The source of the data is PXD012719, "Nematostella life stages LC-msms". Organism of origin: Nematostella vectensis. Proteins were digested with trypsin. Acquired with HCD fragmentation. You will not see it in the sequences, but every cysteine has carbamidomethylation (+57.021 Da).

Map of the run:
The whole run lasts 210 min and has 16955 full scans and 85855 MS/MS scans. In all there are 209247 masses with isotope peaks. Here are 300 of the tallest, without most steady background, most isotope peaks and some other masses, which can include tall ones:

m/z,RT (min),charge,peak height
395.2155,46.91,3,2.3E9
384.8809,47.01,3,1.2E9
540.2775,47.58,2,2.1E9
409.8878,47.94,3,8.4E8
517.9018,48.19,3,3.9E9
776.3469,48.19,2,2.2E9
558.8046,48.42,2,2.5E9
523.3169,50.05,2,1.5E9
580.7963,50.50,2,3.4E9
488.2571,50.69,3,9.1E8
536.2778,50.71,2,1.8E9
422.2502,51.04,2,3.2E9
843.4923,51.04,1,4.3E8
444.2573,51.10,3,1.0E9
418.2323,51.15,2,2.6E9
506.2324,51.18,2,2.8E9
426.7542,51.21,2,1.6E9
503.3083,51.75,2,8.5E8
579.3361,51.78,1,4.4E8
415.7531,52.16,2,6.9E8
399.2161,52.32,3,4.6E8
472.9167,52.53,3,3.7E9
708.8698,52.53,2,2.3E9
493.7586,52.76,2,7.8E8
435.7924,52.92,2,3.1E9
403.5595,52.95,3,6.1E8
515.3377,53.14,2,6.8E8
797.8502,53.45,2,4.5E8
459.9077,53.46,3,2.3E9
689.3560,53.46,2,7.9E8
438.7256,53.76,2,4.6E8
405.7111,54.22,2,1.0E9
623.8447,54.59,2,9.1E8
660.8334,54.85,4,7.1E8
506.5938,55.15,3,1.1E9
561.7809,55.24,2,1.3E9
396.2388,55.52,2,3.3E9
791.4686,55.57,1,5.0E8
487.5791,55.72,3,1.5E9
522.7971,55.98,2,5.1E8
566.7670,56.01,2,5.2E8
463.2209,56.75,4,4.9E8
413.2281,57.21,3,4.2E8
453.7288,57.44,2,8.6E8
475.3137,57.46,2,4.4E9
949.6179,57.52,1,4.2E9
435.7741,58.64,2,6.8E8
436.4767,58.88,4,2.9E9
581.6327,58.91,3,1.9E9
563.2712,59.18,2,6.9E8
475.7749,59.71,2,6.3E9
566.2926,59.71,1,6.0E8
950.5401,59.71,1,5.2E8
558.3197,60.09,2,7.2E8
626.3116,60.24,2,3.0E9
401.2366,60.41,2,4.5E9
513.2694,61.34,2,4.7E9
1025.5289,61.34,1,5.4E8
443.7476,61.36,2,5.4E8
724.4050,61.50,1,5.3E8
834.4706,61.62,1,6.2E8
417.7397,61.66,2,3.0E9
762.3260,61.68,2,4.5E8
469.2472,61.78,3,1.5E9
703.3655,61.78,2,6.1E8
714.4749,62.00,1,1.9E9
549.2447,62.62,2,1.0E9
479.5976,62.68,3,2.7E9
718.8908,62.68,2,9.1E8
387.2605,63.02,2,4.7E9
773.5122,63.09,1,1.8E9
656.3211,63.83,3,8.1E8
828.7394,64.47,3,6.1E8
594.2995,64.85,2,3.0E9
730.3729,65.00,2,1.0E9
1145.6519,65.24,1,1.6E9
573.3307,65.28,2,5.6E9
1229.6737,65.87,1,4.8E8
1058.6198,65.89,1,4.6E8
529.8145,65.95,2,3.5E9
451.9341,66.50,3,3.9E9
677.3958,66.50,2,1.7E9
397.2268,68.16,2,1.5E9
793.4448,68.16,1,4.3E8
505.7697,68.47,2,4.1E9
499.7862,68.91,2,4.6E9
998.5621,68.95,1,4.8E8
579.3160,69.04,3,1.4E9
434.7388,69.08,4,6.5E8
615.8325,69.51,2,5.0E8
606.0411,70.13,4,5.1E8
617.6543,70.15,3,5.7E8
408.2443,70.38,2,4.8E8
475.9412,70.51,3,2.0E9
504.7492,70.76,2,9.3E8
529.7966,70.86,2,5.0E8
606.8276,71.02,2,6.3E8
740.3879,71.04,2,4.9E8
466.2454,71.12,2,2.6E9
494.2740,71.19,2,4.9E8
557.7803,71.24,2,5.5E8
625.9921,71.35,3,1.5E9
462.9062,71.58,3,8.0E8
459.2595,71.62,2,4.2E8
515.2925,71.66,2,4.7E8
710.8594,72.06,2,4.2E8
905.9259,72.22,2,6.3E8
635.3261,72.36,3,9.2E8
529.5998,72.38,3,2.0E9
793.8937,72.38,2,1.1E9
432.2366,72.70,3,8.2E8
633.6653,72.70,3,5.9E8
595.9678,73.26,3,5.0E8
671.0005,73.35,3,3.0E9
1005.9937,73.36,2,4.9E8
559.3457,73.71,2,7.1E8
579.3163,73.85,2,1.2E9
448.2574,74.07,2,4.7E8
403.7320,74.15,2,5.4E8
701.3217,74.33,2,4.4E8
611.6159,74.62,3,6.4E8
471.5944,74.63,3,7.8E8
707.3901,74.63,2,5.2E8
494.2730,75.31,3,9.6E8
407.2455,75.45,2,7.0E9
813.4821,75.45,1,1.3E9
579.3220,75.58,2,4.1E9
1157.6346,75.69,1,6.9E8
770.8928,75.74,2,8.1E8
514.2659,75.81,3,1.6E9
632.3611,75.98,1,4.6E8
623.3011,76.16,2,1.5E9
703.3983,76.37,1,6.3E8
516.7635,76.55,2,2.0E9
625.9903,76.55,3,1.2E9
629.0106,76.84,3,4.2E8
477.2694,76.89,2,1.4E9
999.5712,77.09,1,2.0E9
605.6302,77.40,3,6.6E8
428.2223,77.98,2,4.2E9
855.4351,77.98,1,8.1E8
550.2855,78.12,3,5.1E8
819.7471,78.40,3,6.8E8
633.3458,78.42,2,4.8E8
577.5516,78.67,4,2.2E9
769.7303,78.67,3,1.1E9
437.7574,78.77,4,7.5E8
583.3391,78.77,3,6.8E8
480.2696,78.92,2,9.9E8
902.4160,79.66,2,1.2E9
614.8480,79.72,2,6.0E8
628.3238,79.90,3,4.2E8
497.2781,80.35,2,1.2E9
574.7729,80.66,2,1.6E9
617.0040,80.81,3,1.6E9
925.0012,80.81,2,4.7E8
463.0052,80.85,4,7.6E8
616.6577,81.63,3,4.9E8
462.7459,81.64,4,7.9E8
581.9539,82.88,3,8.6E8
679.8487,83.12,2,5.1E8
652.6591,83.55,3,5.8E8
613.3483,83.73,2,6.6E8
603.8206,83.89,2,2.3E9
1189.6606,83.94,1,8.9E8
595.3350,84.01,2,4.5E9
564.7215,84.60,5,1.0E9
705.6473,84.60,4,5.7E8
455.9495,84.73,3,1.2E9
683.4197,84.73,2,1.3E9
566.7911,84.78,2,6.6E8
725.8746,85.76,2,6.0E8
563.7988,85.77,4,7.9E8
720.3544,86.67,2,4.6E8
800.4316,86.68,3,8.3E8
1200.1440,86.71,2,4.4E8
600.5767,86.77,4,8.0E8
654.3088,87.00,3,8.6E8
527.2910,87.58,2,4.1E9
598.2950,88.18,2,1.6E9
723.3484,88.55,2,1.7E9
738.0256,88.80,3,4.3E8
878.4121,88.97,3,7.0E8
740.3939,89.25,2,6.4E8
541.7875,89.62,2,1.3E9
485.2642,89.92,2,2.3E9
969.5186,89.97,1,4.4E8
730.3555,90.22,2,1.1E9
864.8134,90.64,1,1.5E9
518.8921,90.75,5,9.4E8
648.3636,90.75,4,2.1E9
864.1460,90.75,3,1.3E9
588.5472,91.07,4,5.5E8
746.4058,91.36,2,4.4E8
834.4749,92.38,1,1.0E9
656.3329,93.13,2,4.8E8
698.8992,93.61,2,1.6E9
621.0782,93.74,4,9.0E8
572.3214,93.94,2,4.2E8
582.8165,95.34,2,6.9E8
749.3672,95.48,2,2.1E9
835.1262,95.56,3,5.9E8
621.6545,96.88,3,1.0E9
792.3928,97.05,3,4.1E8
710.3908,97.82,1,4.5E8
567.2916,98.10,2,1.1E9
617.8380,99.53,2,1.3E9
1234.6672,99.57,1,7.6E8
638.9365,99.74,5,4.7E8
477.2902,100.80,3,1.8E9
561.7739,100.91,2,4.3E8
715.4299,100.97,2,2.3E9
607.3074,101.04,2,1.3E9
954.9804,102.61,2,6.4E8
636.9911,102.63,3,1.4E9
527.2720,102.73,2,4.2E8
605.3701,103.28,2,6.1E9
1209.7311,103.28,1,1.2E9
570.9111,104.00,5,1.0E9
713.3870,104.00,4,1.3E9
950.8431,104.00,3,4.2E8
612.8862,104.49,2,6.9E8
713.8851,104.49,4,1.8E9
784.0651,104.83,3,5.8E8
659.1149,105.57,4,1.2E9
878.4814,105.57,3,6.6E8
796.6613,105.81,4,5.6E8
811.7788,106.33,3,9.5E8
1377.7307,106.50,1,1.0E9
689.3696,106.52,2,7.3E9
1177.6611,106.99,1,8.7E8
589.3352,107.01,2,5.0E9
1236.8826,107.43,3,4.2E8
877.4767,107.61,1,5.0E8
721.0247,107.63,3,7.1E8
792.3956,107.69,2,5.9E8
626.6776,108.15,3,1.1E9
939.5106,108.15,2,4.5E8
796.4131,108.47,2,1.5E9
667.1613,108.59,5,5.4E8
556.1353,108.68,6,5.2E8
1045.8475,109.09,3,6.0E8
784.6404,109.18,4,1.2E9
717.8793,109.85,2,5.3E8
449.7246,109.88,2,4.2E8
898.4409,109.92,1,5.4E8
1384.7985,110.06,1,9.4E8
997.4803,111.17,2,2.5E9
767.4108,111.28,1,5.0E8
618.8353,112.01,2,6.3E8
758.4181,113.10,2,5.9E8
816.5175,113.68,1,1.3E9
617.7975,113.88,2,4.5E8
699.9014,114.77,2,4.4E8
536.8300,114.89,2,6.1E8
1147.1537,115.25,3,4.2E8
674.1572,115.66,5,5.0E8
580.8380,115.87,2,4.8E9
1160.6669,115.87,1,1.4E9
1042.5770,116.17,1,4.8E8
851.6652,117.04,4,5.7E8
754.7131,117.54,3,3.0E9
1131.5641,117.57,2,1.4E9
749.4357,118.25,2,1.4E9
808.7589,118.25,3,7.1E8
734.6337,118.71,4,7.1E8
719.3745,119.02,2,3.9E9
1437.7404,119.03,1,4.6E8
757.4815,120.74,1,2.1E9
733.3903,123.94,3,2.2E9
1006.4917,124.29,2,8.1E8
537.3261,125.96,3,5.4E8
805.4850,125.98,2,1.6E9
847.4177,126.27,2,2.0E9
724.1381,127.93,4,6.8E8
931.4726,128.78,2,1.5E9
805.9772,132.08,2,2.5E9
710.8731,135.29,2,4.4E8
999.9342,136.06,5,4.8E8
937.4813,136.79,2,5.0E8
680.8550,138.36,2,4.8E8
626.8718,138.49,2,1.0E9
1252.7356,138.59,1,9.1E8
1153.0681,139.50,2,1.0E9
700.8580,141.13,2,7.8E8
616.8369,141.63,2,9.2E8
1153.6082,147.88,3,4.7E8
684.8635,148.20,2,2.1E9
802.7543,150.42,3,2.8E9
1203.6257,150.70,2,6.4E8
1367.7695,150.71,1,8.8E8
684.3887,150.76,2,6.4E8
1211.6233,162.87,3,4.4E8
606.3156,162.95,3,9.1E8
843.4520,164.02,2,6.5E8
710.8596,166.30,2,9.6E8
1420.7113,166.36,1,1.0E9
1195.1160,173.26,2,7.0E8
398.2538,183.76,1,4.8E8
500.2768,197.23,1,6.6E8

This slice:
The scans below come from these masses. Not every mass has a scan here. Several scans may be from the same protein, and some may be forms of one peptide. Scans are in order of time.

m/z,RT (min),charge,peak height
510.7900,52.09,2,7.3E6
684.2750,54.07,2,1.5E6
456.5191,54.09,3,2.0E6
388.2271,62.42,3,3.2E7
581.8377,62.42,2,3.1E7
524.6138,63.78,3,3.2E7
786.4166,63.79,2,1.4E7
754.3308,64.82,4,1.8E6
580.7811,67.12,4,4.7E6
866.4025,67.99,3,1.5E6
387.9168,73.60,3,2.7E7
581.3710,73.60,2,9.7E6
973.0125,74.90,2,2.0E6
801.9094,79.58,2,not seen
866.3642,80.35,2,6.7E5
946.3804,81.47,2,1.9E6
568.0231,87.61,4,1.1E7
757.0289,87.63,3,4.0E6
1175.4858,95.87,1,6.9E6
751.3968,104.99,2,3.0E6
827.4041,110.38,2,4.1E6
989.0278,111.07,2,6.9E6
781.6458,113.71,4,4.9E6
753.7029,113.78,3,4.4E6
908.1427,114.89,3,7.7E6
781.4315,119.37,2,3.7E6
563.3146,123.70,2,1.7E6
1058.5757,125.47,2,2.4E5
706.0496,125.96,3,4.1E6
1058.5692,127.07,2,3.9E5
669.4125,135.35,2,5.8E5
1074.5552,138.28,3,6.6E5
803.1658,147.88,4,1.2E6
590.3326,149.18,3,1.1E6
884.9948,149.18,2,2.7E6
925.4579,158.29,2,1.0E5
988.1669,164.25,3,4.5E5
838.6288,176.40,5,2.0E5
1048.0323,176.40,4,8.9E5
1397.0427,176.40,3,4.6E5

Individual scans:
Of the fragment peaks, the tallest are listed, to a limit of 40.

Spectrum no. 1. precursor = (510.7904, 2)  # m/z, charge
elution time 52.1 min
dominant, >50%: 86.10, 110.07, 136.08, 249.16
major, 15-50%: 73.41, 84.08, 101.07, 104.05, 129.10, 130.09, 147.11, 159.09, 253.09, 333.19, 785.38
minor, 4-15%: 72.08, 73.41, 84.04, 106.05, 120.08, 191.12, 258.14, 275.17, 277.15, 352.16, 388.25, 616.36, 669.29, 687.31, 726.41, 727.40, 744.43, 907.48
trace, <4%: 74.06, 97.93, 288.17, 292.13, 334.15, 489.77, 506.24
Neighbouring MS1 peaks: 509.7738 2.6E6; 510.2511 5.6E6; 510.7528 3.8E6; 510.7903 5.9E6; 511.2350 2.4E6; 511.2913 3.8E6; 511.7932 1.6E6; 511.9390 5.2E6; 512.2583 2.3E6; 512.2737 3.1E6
Interpretation: IYQEVIQK - very strong
From: CTP synthase (NEMVEDRAFT_v1g239752, A7RPD3)
Interpreted peaks: 72.08 is immonium V, 84.04 is immonium E-H2O, 84.08 is immonium K-NH3, 86.10 is immonium L/I, 101.07 is immonium Q, 129.10 is y1-H2O+, 130.09 is y1-NH3+, 136.08 is immonium Y, 147.11 is y1+, 249.16 is a2+, 258.14 is y2-NH3+, 275.17 is y2+, 277.15 is b2+, 292.13 is int. YQ, 388.25 is y3+, 616.36 is y5+, 726.41 is y6-H2O+, 727.40 is y6-NH3+, 744.43 is y6+, 907.48 is y7+

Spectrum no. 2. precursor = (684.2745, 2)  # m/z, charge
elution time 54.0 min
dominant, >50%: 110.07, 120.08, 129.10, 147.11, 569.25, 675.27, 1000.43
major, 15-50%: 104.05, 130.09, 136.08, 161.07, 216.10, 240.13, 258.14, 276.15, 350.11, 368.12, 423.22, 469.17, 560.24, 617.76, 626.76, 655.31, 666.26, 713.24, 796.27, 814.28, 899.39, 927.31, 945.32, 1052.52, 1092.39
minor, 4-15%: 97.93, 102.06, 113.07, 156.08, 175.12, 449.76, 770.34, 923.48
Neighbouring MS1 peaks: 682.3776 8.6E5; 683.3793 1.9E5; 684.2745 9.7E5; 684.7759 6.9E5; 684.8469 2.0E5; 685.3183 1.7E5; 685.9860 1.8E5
Interpretation: DDHTEDTMFEK - very strong
From: Uncharacterized protein (NEMVEDRAFT_v1g245736, A7SJR7)
Interpreted peaks: 102.06 is immonium E, 104.05 is immonium M, 110.07 is immonium H, 120.08 is immonium F, 129.10 is y1-H2O+, 130.09 is y1-NH3+, 147.11 is y1+, 258.14 is y2-H2O+, 276.15 is y2+, 350.11 is b3-H2O+, 368.12 is b3+, 423.22 is y3+, 469.17 is b4+, 560.24 is y9-H2O++, 569.25 is y9++, 617.76 is y10-H2O++, 626.76 is y10++, 655.31 is y5+, 675.27 is precursor-H2O++, 713.24 is b6+, 770.34 is y6+, 796.27 is b7-H2O+, 814.28 is b7+, 899.39 is y7+, 927.31 is b8-H2O+, 945.32 is b8+, 1000.43 is y8+, 1092.39 is b9+

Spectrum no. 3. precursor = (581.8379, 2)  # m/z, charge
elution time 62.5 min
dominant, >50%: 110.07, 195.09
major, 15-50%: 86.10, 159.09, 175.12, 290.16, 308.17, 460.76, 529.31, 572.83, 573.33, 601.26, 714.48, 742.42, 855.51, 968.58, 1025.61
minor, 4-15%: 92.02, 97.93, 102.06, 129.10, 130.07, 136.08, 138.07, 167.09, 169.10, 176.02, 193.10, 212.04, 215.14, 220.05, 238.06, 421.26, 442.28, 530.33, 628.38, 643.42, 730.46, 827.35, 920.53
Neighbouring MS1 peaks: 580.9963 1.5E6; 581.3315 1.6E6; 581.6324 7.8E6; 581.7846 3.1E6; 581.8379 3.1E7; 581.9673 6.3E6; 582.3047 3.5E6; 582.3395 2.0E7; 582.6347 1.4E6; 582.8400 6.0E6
Interpretation: HGLINVSPIGR - very strong
From: Phosphomannomutase (NEMVEDRAFT_v1g159761, A7RKH5)
Interpreted peaks: 86.10 is immonium L/I, 110.07 is immonium H, 167.09 is a2+, 175.12 is y1+, 195.09 is b2+, 290.16 is b3-H2O+, 308.17 is b3+, 421.26 is b4+, 442.28 is y4+, 529.31 is y5+, 572.83 is precursor-H2O++, 573.33 is precursor-NH3++, 628.38 is y6+, 742.42 is y7+, 855.51 is y8+, 968.58 is y9+, 1025.61 is y10+

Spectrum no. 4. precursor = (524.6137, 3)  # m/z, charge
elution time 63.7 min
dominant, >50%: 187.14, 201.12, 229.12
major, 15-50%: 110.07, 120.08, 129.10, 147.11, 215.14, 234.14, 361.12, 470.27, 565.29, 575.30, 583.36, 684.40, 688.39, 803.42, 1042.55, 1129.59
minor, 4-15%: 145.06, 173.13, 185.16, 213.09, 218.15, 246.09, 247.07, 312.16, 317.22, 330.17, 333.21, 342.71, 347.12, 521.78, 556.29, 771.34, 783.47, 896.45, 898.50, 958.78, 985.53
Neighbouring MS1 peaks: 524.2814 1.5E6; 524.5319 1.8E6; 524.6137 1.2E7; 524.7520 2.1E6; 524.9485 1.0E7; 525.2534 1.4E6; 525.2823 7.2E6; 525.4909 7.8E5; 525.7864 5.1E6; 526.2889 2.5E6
Interpretation: VETLSGSDVTIHVSK - very strong
From: FAS1 domain-containing protein (NEMVEDRAFT_v1g957, A7SGF8)
Interpreted peaks: 110.07 is immonium H, 129.10 is y1-H2O+, 145.06 is int. SG, 147.11 is y1+, 187.14 is int. TL-CO, 201.12 is a2+, 215.14 is int. TL, 229.12 is b2+, 234.14 is y2+, 312.16 is b3-H2O+, 330.17 is b3+, 333.21 is y3+, 342.71 is y6++, 347.12 is int. SGSD, 470.27 is y4+, 521.78 is y10++, 556.29 is y11-H2O++, 565.29 is y11++, 583.36 is y5+, 684.40 is y6+, 771.34 is b8-H2O+, 783.47 is y7+, 898.50 is y8+, 985.53 is y9+, 1042.55 is y10+, 1129.59 is y11+

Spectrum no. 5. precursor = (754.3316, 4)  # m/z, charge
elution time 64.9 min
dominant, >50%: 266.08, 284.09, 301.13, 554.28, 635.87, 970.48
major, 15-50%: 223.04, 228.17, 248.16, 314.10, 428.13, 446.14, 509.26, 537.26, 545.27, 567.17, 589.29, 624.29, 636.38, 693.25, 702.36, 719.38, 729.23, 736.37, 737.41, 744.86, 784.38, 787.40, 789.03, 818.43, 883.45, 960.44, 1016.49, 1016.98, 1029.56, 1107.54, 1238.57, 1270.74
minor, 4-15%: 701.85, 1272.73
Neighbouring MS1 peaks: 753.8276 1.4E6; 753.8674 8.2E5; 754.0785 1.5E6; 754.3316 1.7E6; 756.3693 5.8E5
Interpretation: unassigned
A peptide near this m/z would explain some peaks: GGWVHSVSFSASGTK, 2+, precursor 753.87. Ions: 248.16 is y2+, 301.13 is b3+, 537.26 is b5+, 624.29 is b6+, 784.38 is y8+, 883.45 is y9+, 970.48 is y10+, 1107.54 is y11+

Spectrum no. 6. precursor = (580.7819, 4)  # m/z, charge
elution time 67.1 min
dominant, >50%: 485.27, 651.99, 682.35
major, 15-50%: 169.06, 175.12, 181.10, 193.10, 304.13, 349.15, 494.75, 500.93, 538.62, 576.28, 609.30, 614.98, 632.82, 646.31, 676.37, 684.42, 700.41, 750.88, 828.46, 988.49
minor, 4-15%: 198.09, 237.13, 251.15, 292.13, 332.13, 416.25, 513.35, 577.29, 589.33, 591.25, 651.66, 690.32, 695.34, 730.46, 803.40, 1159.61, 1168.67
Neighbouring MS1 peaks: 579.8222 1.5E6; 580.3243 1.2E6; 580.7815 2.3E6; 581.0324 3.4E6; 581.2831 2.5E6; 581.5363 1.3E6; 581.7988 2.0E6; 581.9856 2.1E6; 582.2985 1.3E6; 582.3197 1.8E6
Interpretation: EGYQNDLHVLYCQSKPSGPK - very strong
From: CDC20/Fizzy WD40 domain-containing protein (NEMVEDRAFT_v1g137394, A7SY11)
Interpreted peaks: 169.06 is b2-H2O+, 237.13 is int. HV, 251.15 is int. LH, 292.13 is int. YQ, 332.13 is b3-H2O+, 349.15 is int. GYQ, 485.27 is y5+, 494.75 is y9++, 500.93 is y13+++, 538.62 is y14+++, 576.28 is y10++, 614.98 is y16+++, 632.82 is y11++, 682.35 is y12++, 750.88 is y13++, 828.46 is y8+, 988.49 is y9+

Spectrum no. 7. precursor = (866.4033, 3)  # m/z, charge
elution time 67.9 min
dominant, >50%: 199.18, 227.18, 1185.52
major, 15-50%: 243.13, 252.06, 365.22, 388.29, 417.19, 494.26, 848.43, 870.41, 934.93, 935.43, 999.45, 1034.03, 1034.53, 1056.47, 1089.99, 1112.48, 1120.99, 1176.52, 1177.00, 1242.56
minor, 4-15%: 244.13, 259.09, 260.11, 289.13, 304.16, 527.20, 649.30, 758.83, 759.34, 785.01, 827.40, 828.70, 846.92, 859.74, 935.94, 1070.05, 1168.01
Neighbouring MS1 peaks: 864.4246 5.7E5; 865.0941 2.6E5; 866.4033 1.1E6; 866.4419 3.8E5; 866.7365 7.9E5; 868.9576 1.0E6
Interpretation: none found

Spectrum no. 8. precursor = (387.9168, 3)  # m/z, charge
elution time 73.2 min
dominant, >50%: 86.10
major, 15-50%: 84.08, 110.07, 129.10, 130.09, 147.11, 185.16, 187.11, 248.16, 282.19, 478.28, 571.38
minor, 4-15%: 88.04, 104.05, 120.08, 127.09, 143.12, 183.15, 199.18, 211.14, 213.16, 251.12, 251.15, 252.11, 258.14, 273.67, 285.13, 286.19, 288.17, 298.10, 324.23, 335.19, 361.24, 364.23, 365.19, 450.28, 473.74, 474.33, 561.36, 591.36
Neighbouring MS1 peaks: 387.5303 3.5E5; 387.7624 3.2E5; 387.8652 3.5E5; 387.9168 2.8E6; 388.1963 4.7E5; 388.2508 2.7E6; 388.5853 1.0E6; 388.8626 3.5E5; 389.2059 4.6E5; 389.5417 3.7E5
Interpretation: ILHNIPLLTK - very strong
From: FAS1 domain-containing protein (NEMVEDRAFT_v1g957, A7SGF8)
Interpreted peaks: 84.08 is immonium K-NH3, 86.10 is immonium L/I, 110.07 is immonium H, 129.10 is y1-H2O+, 130.09 is y1-NH3+, 147.11 is y1+, 183.15 is int. IP-CO, 199.18 is a2+, 211.14 is int. IP, 248.16 is y2+, 251.15 is int. LH, 252.11 is int. HN, 286.19 is y5++, 324.23 is int. IPL, 361.24 is y3+, 364.23 is b3+, 365.19 is int. LHN, 450.28 is a4+, 474.33 is y4+, 478.28 is b4+, 571.38 is y5+, 591.36 is b5+

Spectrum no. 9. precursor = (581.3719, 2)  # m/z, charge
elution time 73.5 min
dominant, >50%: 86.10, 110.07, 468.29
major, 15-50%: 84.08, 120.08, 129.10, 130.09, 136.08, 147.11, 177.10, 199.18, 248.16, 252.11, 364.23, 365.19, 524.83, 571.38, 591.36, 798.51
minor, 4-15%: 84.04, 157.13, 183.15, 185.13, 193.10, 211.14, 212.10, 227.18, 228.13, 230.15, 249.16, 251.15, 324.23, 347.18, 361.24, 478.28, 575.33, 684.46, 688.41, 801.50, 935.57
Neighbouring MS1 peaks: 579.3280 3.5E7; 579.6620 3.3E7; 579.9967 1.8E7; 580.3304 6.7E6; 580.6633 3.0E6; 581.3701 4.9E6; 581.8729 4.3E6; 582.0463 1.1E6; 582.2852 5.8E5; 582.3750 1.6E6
Same neutral mass as scan 8, at another charge and at about the same time. The peaks in common include scan 8's b3+, b4+, b5+, y1+, y2+, y3+ and y5+.
Interpretation: ILHNIPLLTK - very strong
From: FAS1 domain-containing protein (NEMVEDRAFT_v1g957, A7SGF8)
Interpreted peaks: 84.08 is immonium K-NH3, 86.10 is immonium L/I, 110.07 is immonium H, 129.10 is y1-H2O+, 130.09 is y1-NH3+, 147.11 is y1+, 183.15 is int. IP-CO, 199.18 is a2+, 211.14 is int. IP, 227.18 is b2+, 228.13 is int. NI, 230.15 is y2-H2O+, 248.16 is y2+, 251.15 is int. LH, 252.11 is int. HN, 324.23 is int. IPL, 361.24 is y3+, 364.23 is b3+, 365.19 is int. LHN, 468.29 is y8++, 478.28 is b4+, 524.83 is y9++, 571.38 is y5+, 591.36 is b5+, 684.46 is y6+, 688.41 is b6+, 798.51 is y7+, 801.50 is b7+, 935.57 is y8+

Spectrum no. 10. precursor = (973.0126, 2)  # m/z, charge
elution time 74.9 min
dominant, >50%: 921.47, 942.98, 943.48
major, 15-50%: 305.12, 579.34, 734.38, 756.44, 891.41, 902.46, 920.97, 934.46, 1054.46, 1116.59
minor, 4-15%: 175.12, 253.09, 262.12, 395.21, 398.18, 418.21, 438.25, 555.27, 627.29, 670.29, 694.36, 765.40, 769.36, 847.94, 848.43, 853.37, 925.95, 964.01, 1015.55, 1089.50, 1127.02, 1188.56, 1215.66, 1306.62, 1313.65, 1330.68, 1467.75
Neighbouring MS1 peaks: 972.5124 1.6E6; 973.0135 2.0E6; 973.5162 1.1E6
Interpretation: AVEHEATDHVVPWNVLK at M+1 - very weak; PAIFGFPVVNQGRLCNR - very weak
The fragments do not clearly separate these candidates.
From: Charged multivesicular body protein 7 (NEMVEDRAFT_v1g159021, A7RIA4), if the peptide is right
Interpreted peaks (first sequence): 756.44 is y6+, 853.37 is b8+, 964.01 is precursor-NH3++, 1089.50 is b10+, 1188.56 is b11+

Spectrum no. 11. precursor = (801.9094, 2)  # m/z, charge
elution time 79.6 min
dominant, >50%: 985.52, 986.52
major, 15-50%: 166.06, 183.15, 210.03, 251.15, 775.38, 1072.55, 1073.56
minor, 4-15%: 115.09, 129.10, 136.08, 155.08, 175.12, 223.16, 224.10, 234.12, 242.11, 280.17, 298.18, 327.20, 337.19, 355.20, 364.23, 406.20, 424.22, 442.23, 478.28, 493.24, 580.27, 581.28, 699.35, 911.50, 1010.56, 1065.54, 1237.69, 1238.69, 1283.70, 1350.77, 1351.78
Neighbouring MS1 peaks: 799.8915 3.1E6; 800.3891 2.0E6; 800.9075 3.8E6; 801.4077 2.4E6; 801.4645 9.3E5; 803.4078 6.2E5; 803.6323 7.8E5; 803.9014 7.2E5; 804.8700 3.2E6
Interpretation: SSSGPLSPLPNNFQR at M+2 - strong
From: CDC20/Fizzy WD40 domain-containing protein (NEMVEDRAFT_v1g137394, A7SY11)
Interpreted peaks: 175.12 is y1+, 224.10 is int. SGP-H2O, 242.11 is int. SGP, 280.17 is int. PLS-H2O, 298.18 is int. PLS, 355.20 is int. SGPL, 775.38 is y6+, 985.52 is y8+, 986.52 is y8+ 13C, 1072.55 is y9+, 1073.56 is y9+ 13C

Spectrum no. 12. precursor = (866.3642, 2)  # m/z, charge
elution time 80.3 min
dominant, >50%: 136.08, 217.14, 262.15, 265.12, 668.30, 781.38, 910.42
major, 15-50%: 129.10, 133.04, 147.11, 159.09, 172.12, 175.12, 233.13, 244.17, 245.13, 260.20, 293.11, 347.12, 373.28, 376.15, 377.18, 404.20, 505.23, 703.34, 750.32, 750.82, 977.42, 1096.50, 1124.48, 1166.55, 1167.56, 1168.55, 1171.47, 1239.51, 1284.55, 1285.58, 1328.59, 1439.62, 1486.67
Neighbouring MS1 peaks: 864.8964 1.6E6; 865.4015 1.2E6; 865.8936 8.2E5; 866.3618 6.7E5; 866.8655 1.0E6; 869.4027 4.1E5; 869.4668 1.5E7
Interpretation: YEGGNDWEIYQDSR - very strong
From: Phosphomannomutase (NEMVEDRAFT_v1g159761, A7RKH5)
Interpreted peaks: 136.08 is immonium Y, 159.09 is immonium W, 175.12 is y1+, 262.15 is y2+, 265.12 is a2+, 293.11 is b2+, 377.18 is y3+, 505.23 is y4+, 668.30 is y5+, 781.38 is y6+, 910.42 is y7+, 1096.50 is y8+, 1439.62 is y12+

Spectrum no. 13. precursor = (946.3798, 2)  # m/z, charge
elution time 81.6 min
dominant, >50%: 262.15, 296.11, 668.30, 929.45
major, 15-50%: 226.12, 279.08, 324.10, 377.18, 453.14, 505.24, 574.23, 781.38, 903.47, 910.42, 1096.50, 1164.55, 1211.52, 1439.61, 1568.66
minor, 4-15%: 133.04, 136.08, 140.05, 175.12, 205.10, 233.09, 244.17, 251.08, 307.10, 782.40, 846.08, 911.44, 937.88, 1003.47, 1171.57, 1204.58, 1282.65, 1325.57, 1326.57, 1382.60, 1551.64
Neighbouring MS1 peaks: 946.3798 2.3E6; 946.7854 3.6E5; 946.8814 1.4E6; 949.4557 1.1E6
Compared with scan 12, this peptide measures about 160.03 Da heavier. Recurring here: that scan's y2+, y3+, y4+, y5+, y6+, y7+, y8+ and y12+. Shifted by that mass: that scan's b2+ to 453.14 (b3+ here).
Interpretation: CYEGGNDWEIYQDSR - very strong
From: Phosphomannomutase (NEMVEDRAFT_v1g159761, A7RKH5)
Interpreted peaks: 133.04 is a1+, 136.08 is immonium Y, 175.12 is y1+, 262.15 is y2+, 296.11 is a2+, 324.10 is b2+, 377.18 is y3+, 453.14 is b3+, 505.24 is y4+, 668.30 is y5+, 781.38 is y6+, 910.42 is y7+, 1096.50 is y8+, 1211.52 is y9+, 1325.57 is y10+, 1326.57 is y10+ 13C, 1382.60 is y11+, 1439.61 is y12+, 1551.64 is y13-NH3+, 1568.66 is y13+

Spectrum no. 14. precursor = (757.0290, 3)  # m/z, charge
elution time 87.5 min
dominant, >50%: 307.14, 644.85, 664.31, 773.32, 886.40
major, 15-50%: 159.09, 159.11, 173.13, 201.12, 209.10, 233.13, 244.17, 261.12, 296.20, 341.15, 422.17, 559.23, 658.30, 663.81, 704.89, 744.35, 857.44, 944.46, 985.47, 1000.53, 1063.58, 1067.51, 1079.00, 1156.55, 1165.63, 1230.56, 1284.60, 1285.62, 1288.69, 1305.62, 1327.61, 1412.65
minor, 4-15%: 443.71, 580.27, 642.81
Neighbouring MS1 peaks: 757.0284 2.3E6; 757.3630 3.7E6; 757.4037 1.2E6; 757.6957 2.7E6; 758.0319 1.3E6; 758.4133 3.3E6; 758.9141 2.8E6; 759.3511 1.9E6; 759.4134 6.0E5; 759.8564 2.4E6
Interpretation: ISLFCHVSPDQVIDVHDCK - very strong
From: CTP synthase (NEMVEDRAFT_v1g239752, A7RPD3)
Interpreted peaks: 173.13 is a2+, 201.12 is b2+, 296.20 is b3-H2O+, 307.14 is y2+, 341.15 is int. PDQ, 422.17 is y3+, 443.71 is y7++, 559.23 is y4+, 642.81 is b11++, 658.30 is y5+, 773.32 is y6+, 857.44 is b7+, 886.40 is y7+, 944.46 is b8+, 985.47 is y8+, 1156.55 is b10+, 1284.60 is b11+, 1412.65 is y12+

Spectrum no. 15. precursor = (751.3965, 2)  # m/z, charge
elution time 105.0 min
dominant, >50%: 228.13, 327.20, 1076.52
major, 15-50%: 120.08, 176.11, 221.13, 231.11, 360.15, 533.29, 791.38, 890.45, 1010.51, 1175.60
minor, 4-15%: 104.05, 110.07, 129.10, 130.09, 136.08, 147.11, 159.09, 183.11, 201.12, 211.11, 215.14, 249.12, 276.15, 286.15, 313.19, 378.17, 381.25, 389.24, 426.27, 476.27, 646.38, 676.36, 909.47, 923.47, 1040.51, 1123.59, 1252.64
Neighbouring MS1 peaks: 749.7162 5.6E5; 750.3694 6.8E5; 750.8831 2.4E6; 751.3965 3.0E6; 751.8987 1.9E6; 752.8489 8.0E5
Interpretation: LNVVWVDAESLEK - very strong
From: CTP synthase (NEMVEDRAFT_v1g239752, A7RPD3)
Interpreted peaks: 129.10 is y1-H2O+, 130.09 is y1-NH3+, 147.11 is y1+, 159.09 is immonium W, 183.11 is int. SL-H2O, 201.12 is int. SL, 211.11 is b2-NH3+, 228.13 is b2+, 276.15 is y2+, 286.15 is int. VW, 313.19 is int. NVV, 327.20 is b3+, 389.24 is y3+, 426.27 is b4+, 476.27 is y4+, 676.36 is y6+, 791.38 is y7+, 890.45 is y8+, 1076.52 is y9+, 1175.60 is y10+

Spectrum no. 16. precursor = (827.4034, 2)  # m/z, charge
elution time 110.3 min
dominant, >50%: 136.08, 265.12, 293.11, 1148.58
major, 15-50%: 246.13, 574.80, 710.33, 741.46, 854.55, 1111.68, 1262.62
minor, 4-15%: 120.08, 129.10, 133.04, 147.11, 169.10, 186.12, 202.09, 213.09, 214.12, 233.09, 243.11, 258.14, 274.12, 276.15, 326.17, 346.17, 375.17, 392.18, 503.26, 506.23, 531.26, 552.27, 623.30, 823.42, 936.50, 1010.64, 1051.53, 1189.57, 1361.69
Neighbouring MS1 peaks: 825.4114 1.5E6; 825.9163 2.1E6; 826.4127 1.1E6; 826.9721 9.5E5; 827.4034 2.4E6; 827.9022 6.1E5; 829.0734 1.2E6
Interpretation: YEVNPDLISAFEEK - very strong
From: CTP synthase (NEMVEDRAFT_v1g239752, A7RPD3)
Interpreted peaks: 120.08 is immonium F, 129.10 is y1-H2O+, 136.08 is immonium Y, 147.11 is y1+, 186.12 is int. VN-CO, 213.09 is int. PD, 214.12 is int. VN, 258.14 is y2-H2O+, 265.12 is a2+, 276.15 is y2+, 293.11 is b2+, 326.17 is int. PDL, 392.18 is b3+, 506.23 is b4+, 552.27 is y4+, 574.80 is y10++, 623.30 is y5+, 710.33 is y6+, 823.42 is y7+, 936.50 is y8+, 1051.53 is y9+, 1148.58 is y10+, 1262.62 is y11+, 1361.69 is y12+

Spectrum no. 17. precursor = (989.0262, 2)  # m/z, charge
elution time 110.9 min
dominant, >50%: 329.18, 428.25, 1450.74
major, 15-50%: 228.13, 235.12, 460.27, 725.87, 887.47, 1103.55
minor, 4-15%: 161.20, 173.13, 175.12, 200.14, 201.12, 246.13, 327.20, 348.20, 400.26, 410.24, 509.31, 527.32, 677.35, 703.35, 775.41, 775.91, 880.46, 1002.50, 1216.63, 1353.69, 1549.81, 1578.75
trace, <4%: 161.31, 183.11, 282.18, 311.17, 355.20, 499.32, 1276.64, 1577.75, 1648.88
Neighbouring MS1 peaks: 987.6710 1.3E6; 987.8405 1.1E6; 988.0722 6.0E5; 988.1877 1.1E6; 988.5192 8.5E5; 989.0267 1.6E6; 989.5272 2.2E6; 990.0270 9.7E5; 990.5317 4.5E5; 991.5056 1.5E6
Interpretation: TVQVVPHITDAIQDWVR - strong
From: CTP synthase (NEMVEDRAFT_v1g239752, A7RPD3)
Interpreted peaks: 173.13 is a2+, 175.12 is y1+, 183.11 is b2-H2O+, 200.14 is int. VQ-CO, 201.12 is b2+, 228.13 is int. VQ, 235.12 is int. PH, 311.17 is b3-H2O+, 327.20 is int. VQV, 329.18 is b3+, 348.20 is int. PHI, 400.26 is a4+, 410.24 is b4-H2O+, 428.25 is b4+, 460.27 is y3+, 499.32 is a5+, 509.31 is b5-H2O+, 527.32 is b5+, 677.35 is y11++, 703.35 is y5+, 725.87 is y12++, 775.41 is y13++, 775.91 is y13++ 13C, 880.46 is y15-NH3++, 887.47 is y7+, 1002.50 is y8+, 1103.55 is y9+, 1216.63 is y10+, 1353.69 is y11+, 1450.74 is y12+, 1549.81 is y13+, 1648.88 is y14+

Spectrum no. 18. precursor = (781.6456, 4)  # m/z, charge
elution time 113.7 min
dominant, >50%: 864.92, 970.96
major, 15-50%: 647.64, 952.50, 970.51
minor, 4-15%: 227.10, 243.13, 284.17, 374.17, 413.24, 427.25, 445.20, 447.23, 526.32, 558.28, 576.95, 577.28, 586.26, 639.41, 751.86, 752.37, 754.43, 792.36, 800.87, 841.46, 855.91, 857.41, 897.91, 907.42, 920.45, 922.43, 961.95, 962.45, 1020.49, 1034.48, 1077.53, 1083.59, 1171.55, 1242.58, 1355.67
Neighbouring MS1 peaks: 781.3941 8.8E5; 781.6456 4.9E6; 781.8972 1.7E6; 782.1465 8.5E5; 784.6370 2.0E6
Interpretation: GALEILDEEIVPDPEFIAHNGSTVEYHK at M+1 - strong
From: Aldehyde oxidase/xanthine dehydrogenase a/b hammerhead domain-containing protein (NEMVEDRAFT_v1g198287, A7RK52)
Interpreted peaks: 227.10 is int. PE, 243.13 is int. LE, 284.17 is y2+, 374.17 is int. PEF, 427.25 is int. ALEI, 447.23 is y3+, 576.95 is y15+++, 577.28 is y15+++ 13C, 647.64 is y17+++, 855.91 is y15-H2O++, 864.92 is y15++, 920.45 is y8+, 922.43 is y16++, 961.95 is y17-H2O++, 962.45 is y17-NH3++, 970.96 is y17++, 1020.49 is y18++, 1034.48 is y9+, 1171.55 is y10+, 1242.58 is y11+, 1355.67 is y12+

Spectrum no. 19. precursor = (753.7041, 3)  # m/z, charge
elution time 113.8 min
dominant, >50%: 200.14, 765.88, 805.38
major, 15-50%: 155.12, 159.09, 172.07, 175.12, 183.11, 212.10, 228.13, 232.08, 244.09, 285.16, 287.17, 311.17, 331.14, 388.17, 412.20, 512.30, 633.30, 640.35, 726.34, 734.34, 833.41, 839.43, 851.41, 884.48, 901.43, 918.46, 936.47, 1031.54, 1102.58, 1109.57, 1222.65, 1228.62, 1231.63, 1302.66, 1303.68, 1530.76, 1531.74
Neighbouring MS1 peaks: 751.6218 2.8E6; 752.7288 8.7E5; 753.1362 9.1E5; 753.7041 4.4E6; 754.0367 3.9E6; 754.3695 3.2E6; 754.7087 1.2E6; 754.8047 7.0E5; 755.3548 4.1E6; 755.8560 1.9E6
Interpretation: AISWCPWQPNVLATGGGTADR at M+2 - strong
From: CDC20/Fizzy WD40 domain-containing protein (NEMVEDRAFT_v1g137394, A7SY11)
Interpreted peaks: 159.09 is immonium W, 172.07 is int. GGG, 175.12 is y1+, 311.17 is int. PNV, 412.20 is int. PWQ, 633.30 is y7+, 734.34 is y8+, 805.38 is y9+, 901.43 is y10-NH3+, 918.46 is y10+, 1228.62 is y13+

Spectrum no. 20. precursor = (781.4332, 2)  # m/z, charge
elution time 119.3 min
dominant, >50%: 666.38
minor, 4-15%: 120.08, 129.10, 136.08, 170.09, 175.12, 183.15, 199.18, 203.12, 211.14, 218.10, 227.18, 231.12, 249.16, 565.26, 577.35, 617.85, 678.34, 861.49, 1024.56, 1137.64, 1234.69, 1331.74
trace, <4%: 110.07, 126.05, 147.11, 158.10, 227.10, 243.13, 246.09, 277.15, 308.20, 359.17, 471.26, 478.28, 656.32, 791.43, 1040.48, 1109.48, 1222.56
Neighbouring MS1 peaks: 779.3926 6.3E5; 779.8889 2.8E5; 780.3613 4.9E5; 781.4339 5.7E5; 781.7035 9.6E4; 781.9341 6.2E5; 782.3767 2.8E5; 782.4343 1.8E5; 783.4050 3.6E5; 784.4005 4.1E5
Interpretation: MVPPLYGNIVGFVR - very strong
From: FAS1 domain-containing protein (NEMVEDRAFT_v1g957, A7SGF8)
Interpreted peaks: 120.08 is immonium F, 136.08 is immonium Y, 175.12 is y1+, 183.15 is int. PL-CO, 203.12 is a2+, 211.14 is int. PL, 231.12 is b2+, 249.16 is int. LY-CO, 277.15 is int. LY, 308.20 is int. PPL, 471.26 is int. PPLY, 478.28 is y4+, 577.35 is y5+, 617.85 is y11++, 666.38 is y12++, 861.49 is y8+, 1024.56 is y9+, 1137.64 is y10+, 1234.69 is y11+, 1331.74 is y12+

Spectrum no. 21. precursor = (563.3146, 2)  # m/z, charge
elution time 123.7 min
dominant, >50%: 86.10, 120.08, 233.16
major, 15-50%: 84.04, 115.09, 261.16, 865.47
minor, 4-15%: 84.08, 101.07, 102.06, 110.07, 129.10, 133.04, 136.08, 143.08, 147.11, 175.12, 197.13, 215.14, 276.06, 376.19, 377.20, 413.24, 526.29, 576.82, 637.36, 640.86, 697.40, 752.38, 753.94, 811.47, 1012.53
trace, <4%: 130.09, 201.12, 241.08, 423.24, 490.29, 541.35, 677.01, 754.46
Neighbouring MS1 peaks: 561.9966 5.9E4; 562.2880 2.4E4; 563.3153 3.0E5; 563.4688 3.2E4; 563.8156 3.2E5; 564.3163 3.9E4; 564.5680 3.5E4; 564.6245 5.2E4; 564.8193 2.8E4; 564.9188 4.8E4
Interpretation: unknown

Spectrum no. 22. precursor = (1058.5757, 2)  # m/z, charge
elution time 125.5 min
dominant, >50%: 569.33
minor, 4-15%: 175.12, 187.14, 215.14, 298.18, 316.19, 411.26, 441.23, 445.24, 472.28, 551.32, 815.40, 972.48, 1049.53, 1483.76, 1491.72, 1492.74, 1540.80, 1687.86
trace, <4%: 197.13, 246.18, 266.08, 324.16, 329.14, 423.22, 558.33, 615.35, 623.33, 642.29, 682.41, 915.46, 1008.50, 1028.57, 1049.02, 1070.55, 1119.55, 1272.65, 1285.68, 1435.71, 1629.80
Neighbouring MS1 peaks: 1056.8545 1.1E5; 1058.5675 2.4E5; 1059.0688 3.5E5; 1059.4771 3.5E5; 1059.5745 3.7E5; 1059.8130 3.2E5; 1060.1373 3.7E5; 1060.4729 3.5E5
Interpretation: TLTLFGPTDAAFQAIPPEVK - strong
From: FAS1 domain-containing protein (NEMVEDRAFT_v1g957, A7SGF8)
Interpreted peaks: 187.14 is a2+, 197.13 is b2-H2O+, 215.14 is b2+, 246.18 is y2+, 298.18 is b3-H2O+, 316.19 is b3+, 324.16 is int. PPE, 411.26 is b4-H2O+, 423.22 is int. PPEV, 472.28 is y4+, 551.32 is y5-H2O+, 558.33 is b5-H2O+, 569.33 is y5+, 615.35 is b6-H2O+, 682.41 is y6+, 1028.57 is y9+, 1070.55 is b11-H2O+, 1285.68 is y12+, 1540.80 is y15+, 1687.86 is y16+

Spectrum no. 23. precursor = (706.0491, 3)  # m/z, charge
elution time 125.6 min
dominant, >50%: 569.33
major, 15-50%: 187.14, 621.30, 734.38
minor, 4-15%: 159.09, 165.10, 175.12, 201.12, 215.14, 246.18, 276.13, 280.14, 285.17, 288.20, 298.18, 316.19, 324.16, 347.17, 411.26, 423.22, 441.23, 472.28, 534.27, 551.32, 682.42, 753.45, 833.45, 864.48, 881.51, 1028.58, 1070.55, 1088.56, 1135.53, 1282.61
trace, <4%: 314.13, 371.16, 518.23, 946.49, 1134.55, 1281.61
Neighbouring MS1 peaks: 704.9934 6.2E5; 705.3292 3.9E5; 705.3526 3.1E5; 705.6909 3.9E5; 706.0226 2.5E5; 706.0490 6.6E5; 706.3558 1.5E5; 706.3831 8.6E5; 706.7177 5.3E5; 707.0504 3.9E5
The same neutral mass as scan 22, at another charge and at about the same time. Shared peaks include scan 22's b2+, b3+, y2+, y4+, y5+, y6+ and y9+.
Interpretation: TLTLFGPTDAAFQAIPPEVK - very strong
From: FAS1 domain-containing protein (NEMVEDRAFT_v1g957, A7SGF8)
Interpreted peaks: 187.14 is a2+, 215.14 is b2+, 246.18 is y2+, 276.13 is int. FQ, 285.17 is y5++, 298.18 is b3-H2O+, 314.13 is int. PTD, 316.19 is b3+, 324.16 is int. PPE, 347.17 is int. AFQ, 371.16 is int. GPTD, 411.26 is b4-H2O+, 423.22 is int. PPEV, 472.28 is y4+, 551.32 is y5-H2O+, 569.33 is y5+, 682.42 is y6+, 753.45 is y7+, 864.48 is y8-NH3+, 881.51 is y8+, 946.49 is b9+, 1028.58 is y9+, 1070.55 is b11-H2O+, 1088.56 is b11+

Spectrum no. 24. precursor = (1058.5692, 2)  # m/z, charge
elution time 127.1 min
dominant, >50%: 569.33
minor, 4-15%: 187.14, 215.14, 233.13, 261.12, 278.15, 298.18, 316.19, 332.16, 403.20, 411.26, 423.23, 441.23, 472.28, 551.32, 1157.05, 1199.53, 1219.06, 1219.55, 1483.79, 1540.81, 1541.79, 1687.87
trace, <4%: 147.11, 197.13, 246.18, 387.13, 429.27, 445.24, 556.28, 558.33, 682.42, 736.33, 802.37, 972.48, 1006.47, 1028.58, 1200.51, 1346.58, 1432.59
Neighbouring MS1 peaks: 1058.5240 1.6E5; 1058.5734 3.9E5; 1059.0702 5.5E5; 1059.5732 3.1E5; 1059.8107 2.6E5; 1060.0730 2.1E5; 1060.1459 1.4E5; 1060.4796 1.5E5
Same neutral mass as scan 23, in a different charge state, but 2 min later. Shared peaks include scan 23's b2+, b3+, y2+, y4+, y5+, y6+ and y9+.
Interpretation: TLTLFGPTDAAFQAIPPEVK - very strong
From: FAS1 domain-containing protein (NEMVEDRAFT_v1g957, A7SGF8)
Interpreted peaks: 147.11 is y1+, 187.14 is a2+, 197.13 is b2-H2O+, 215.14 is b2+, 246.18 is y2+, 298.18 is b3-H2O+, 316.19 is b3+, 403.20 is int. FGPT, 411.26 is b4-H2O+, 423.23 is int. PPEV, 429.27 is b4+, 472.28 is y4+, 551.32 is y5-H2O+, 558.33 is b5-H2O+, 569.33 is y5+, 682.42 is y6+, 1028.58 is y9+, 1483.79 is y14+, 1540.81 is y15+, 1687.87 is y16+

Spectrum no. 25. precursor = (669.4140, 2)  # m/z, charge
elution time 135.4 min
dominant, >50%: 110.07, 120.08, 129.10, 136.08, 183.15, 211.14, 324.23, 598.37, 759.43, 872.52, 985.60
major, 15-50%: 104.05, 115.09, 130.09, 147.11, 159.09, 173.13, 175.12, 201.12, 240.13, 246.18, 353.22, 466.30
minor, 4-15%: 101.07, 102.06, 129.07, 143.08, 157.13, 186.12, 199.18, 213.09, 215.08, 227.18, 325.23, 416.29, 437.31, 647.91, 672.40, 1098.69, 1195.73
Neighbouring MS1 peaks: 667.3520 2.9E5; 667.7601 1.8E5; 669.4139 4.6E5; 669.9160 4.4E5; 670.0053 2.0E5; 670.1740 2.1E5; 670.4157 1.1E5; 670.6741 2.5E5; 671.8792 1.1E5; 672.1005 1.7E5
Interpretation: (+43.01)-VPLLLSQQGLVK - strong
From: CTP synthase (NEMVEDRAFT_v1g239752, A7RPD3)
Interpreted peaks: 101.07 is immonium Q, 115.09 is a1+, 129.10 is y1-H2O+, 130.09 is y1-NH3+, 143.08 is b1+, 147.11 is y1+, 240.13 is b2+, 246.18 is y2+, 324.23 is int. PLL, 325.23 is a3+, 353.22 is b3+, 416.29 is y4+, 437.31 is int. PLLL, 466.30 is b4+, 598.37 is y11++, 672.40 is y6+, 759.43 is y7+, 872.52 is y8+, 985.60 is y9+, 1098.69 is y10+, 1195.73 is y11+

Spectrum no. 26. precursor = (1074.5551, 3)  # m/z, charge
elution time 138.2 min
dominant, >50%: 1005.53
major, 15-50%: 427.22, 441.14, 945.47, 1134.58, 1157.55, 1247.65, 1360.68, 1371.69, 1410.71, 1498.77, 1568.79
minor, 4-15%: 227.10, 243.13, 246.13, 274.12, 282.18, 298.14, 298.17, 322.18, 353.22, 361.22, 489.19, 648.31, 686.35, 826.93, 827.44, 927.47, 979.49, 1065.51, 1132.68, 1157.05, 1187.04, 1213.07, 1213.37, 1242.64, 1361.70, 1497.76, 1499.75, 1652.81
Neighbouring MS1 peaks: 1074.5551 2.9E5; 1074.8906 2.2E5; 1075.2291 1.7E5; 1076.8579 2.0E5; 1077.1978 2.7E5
Interpretation: ALHPNDPSLPSLEPAIASYLEPSAEFLSVR at M+1 - strong
From: Ku domain-containing protein (NEMVEDRAFT_v1g245417, A7SI21)
Interpreted peaks: 227.10 is int. EP, 243.13 is int. LE, 282.18 is int. PAI, 298.14 is int. EPA, 298.17 is int. PSL, 322.18 is b3+, 353.22 is int. PAIA, 361.22 is y3+, 427.22 is int. PSLE, 648.31 is b6+, 686.35 is b13++, 826.93 is b16++, 827.44 is b16++ 13C, 927.47 is b9-H2O+, 945.47 is b9+, 1005.53 is y9+, 1134.58 is y10+, 1242.64 is b12+, 1247.65 is y11+, 1371.69 is b13+, 1410.71 is y12+, 1497.76 is y13+, 1498.77 is y13+ 13C, 1568.79 is y14+

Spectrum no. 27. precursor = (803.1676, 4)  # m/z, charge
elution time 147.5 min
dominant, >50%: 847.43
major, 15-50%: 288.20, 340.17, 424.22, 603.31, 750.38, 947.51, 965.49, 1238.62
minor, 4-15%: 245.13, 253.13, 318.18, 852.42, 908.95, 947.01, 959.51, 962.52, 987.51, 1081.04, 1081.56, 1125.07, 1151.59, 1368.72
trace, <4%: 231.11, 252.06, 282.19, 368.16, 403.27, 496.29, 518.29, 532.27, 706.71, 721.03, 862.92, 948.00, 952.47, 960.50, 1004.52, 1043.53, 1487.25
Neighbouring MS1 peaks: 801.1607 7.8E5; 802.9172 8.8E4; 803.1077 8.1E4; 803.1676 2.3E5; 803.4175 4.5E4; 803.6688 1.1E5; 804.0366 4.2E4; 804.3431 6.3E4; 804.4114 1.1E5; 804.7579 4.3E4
Interpretation: LGFLSPHIKEEYECLLFTALPFAEDLR at M+1 - strong
From: Ku domain-containing protein (NEMVEDRAFT_v1g245417, A7SI21)
Interpreted peaks: 245.13 is int. PF, 288.20 is y2+, 318.18 is b3+, 424.22 is y7++, 518.29 is b5+, 532.27 is y4+, 603.31 is y5+, 847.43 is y7+, 908.95 is b15++, 965.49 is b16++, 1081.04 is b18-NH3++, 1125.07 is b19++

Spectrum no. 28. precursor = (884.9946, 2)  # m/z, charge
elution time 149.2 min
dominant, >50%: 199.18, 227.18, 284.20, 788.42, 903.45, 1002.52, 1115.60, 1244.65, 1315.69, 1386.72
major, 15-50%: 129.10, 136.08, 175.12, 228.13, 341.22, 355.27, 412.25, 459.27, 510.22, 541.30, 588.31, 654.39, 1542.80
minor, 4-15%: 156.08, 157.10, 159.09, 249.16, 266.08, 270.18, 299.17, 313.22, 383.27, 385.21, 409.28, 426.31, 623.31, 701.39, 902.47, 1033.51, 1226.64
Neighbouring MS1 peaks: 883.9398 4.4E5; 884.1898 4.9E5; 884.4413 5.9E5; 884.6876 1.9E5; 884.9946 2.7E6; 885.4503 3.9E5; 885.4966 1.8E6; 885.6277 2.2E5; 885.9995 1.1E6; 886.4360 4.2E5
Interpretation: LIGVAAELVDSLENAVR - very strong
From: LisH domain-containing protein ARMC9 (NEMVEDRAFT_v1g101157, A7S1S2)
Interpreted peaks: 129.10 is int. GV-CO, 157.10 is int. GV, 175.12 is y1+, 199.18 is a2+, 227.18 is b2+, 228.13 is int. GVA, 270.18 is int. IGV, 284.20 is b3+, 299.17 is int. GVAA, 341.22 is int. IGVA, 355.27 is a4+, 383.27 is b4+, 385.21 is int. AAEL, 459.27 is y4+, 588.31 is y5+, 654.39 is b7+, 701.39 is y6+, 788.42 is y7+, 903.45 is y8+, 1002.52 is y9+, 1115.60 is y10+, 1226.64 is y11-H2O+, 1244.65 is y11+, 1315.69 is y12+, 1386.72 is y13+, 1542.80 is y15+

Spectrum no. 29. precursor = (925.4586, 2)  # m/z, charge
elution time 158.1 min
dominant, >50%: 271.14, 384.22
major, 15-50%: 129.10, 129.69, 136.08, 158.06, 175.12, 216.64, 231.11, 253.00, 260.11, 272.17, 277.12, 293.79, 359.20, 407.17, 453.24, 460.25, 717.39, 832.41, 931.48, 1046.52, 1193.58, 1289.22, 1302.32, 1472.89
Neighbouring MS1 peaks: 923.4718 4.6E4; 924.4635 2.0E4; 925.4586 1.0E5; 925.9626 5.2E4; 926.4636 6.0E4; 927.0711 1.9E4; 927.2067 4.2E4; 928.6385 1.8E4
Interpretation: (+43.01)-NILCLFDVDGTVTPSR - strong
From: Phosphomannomutase (NEMVEDRAFT_v1g159761, A7RKH5)
Interpreted peaks: 158.06 is b1+, 175.12 is y1+, 271.14 is b2+, 359.20 is y3+, 384.22 is b3+, 460.25 is y4+, 717.39 is y7+, 832.41 is y8+, 931.48 is y9+, 1046.52 is y10+, 1193.58 is y11+

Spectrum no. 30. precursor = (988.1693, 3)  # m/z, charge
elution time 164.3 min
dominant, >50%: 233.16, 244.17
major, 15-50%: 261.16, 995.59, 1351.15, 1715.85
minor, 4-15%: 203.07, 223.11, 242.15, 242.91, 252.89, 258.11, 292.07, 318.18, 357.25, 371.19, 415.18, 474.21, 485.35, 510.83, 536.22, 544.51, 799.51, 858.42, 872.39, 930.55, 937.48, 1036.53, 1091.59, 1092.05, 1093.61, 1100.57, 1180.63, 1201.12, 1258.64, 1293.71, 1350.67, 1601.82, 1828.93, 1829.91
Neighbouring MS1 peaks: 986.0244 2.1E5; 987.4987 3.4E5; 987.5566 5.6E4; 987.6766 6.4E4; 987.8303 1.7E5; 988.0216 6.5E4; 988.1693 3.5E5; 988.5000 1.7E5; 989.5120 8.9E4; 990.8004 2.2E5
Interpretation: FLGEDSIQELIDFCLSYMSNIKIPK at M+2 - strong; FLGEDSIQ(+0.98)ELIDFCLSYMSNIKIPK at M+1 - very weak
Either deamidation, or the instrument picked a heavier isotope.
From: Phosphomannomutase (NEMVEDRAFT_v1g159761, A7RKH5)
Interpreted peaks (first sequence): 203.07 is int. DS, 233.16 is a2+, 242.15 is int. IQ, 244.17 is y2+, 258.11 is int. QE, 261.16 is b2+, 318.18 is b3+, 357.25 is y3+, 371.19 is int. IQE, 415.18 is int. LGED, 485.35 is y4+, 799.51 is y7+, 858.42 is y14++, 930.55 is y8+, 1093.61 is y9+, 1180.63 is y10+, 1293.71 is y11+, 1350.67 is y23++, 1715.85 is y14+, 1828.93 is y15+

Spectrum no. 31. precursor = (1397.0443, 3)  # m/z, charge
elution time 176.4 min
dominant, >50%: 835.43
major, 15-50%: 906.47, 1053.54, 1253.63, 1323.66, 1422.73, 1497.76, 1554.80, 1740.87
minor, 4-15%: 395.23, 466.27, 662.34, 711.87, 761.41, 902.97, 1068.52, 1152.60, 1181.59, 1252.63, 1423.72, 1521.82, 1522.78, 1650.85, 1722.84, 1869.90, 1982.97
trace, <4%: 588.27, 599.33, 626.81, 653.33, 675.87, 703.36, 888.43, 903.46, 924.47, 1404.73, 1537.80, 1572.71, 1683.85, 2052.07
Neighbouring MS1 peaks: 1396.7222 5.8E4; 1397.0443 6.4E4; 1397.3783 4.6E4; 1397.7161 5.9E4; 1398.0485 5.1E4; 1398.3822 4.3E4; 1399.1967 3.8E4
Interpretation: EQPQHFSTLLAAVVEATLDGVLEGEGPFTVFAPSNAAFTK - strong
From: FAS1 domain-containing protein (NEMVEDRAFT_v1g957, A7SGF8)
Interpreted peaks: 395.23 is y3+, 466.27 is y4+, 626.81 is b11++, 653.33 is b12-H2O++, 662.34 is b12++, 703.36 is b13-NH3++, 711.87 is b13++, 761.41 is b14++, 835.43 is y8+, 902.97 is b17-H2O++, 903.46 is b17-NH3++, 906.47 is y9+, 1053.54 is y10+, 1068.52 is b9+, 1152.60 is y11+, 1181.59 is b10+, 1252.63 is b11+, 1253.63 is b24++, 1323.66 is b12+, 1404.73 is b13-H2O+, 1422.73 is b13+, 1497.76 is y14+, 1521.82 is b14+, 1554.80 is y15+, 1650.85 is b15+, 1683.85 is y16+, 1722.84 is y17-H2O+, 1740.87 is y17+, 1869.90 is y18+, 1982.97 is y19+

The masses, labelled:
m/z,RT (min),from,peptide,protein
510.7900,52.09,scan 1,IYQEVIQK,CTP synthase (A7RPD3)
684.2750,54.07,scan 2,DDHTEDTMFEK,Uncharacterized protein (A7SJR7)
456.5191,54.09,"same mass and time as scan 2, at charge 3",DDHTEDTMFEK,Uncharacterized protein (A7SJR7)
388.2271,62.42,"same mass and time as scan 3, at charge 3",HGLINVSPIGR,Phosphomannomutase (A7RKH5)
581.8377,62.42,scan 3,HGLINVSPIGR,Phosphomannomutase (A7RKH5)
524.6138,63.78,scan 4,VETLSGSDVTIHVSK,FAS1 domain-containing protein (A7SGF8)
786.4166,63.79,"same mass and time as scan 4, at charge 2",VETLSGSDVTIHVSK,FAS1 domain-containing protein (A7SGF8)
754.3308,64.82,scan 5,unassigned,-
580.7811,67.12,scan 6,EGYQNDLHVLYCQSKPSGPK,CDC20/Fizzy WD40 domain-containing protein (A7SY11)
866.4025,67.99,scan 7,unassigned,-
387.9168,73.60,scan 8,ILHNIPLLTK,FAS1 domain-containing protein (A7SGF8)
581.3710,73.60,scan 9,ILHNIPLLTK,FAS1 domain-containing protein (A7SGF8)
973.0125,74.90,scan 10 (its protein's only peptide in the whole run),AVEHEATDHVVPWNVLK at M+1 (only a guess),"Charged multivesicular body protein 7 (A7RIA4), if the peptide is right (rests on one peptide)"
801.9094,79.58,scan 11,SSSGPLSPLPNNFQR at M+2,CDC20/Fizzy WD40 domain-containing protein (A7SY11)
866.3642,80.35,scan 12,YEGGNDWEIYQDSR,Phosphomannomutase (A7RKH5)
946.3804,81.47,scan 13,CYEGGNDWEIYQDSR,Phosphomannomutase (A7RKH5)
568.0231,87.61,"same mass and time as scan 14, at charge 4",ISLFCHVSPDQVIDVHDCK,CTP synthase (A7RPD3)
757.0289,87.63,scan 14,ISLFCHVSPDQVIDVHDCK,CTP synthase (A7RPD3)
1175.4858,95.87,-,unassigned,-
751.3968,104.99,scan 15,LNVVWVDAESLEK,CTP synthase (A7RPD3)
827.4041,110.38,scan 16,YEVNPDLISAFEEK,CTP synthase (A7RPD3)
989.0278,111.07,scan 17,TVQVVPHITDAIQDWVR,CTP synthase (A7RPD3)
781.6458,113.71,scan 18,GALEILDEEIVPDPEFIAHNGSTVEYHK at M+1,Aldehyde oxidase/xanthine dehydrogenase a/b hammerhead domain-containing protein (A7RK52)
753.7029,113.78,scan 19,AISWCPWQPNVLATGGGTADR at M+2,CDC20/Fizzy WD40 domain-containing protein (A7SY11)
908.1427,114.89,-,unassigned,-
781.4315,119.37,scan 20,MVPPLYGNIVGFVR,FAS1 domain-containing protein (A7SGF8)
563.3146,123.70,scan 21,unassigned,-
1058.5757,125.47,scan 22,TLTLFGPTDAAFQAIPPEVK,FAS1 domain-containing protein (A7SGF8)
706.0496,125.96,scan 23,TLTLFGPTDAAFQAIPPEVK,FAS1 domain-containing protein (A7SGF8)
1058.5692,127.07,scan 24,TLTLFGPTDAAFQAIPPEVK,FAS1 domain-containing protein (A7SGF8)
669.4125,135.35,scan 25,(+43.01)-VPLLLSQQGLVK,CTP synthase (A7RPD3)
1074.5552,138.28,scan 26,ALHPNDPSLPSLEPAIASYLEPSAEFLSVR at M+1,Ku domain-containing protein (A7SI21)
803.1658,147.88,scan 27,LGFLSPHIKEEYECLLFTALPFAEDLR at M+1,Ku domain-containing protein (A7SI21)
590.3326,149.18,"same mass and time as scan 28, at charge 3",LIGVAAELVDSLENAVR,LisH domain-containing protein ARMC9 (A7S1S2)
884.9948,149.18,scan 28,LIGVAAELVDSLENAVR,LisH domain-containing protein ARMC9 (A7S1S2)
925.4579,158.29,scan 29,(+43.01)-NILCLFDVDGTVTPSR,Phosphomannomutase (A7RKH5)
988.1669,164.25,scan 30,FLGEDSIQELIDFCLSYMSNIKIPK at M+2,Phosphomannomutase (A7RKH5)
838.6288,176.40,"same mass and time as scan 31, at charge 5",EQPQHFSTLLAAVVEATLDGVLEGEGPFTVFAPSNAAFTK,FAS1 domain-containing protein (A7SGF8)
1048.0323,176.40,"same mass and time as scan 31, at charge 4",EQPQHFSTLLAAVVEATLDGVLEGEGPFTVFAPSNAAFTK,FAS1 domain-containing protein (A7SGF8)
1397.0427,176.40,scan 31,EQPQHFSTLLAAVVEATLDGVLEGEGPFTVFAPSNAAFTK,FAS1 domain-containing protein (A7SGF8)

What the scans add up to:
- Scans 1, 14, 15, 16, 17 and 25: 6 peptides of CTP synthase (NEMVEDRAFT_v1g239752, A7RPD3). These scans cover residues 64-71, 81-97, 200-218, 223-234, 304-316 and 455-468 of its 563 residues.
- Scans 3, 12, 13, 29 and 30: 5 peptides of Phosphomannomutase (NEMVEDRAFT_v1g159761, A7RKH5). These scans cover residues 9-24, 94-118, 128-138 and 215-229 of its 250 residues.
- Scans 4, 8, 9, 20, 22, 23, 24 and 31: 5 peptides of FAS1 domain-containing protein (NEMVEDRAFT_v1g957, A7SGF8). These scans cover residues 49-68, 144-197, 206-215 and 237-251 of its 286 residues.
- Scans 6, 11 and 19: 3 peptides of CDC20/Fizzy WD40 domain-containing protein (NEMVEDRAFT_v1g137394, A7SY11). These scans cover residues 39-53, 158-177 and 386-406 of its 526 residues.
- Scans 26 and 27: 2 peptides of Ku domain-containing protein (NEMVEDRAFT_v1g245417, A7SI21). These scans cover residues 204-230 and 298-327 of its 483 residues.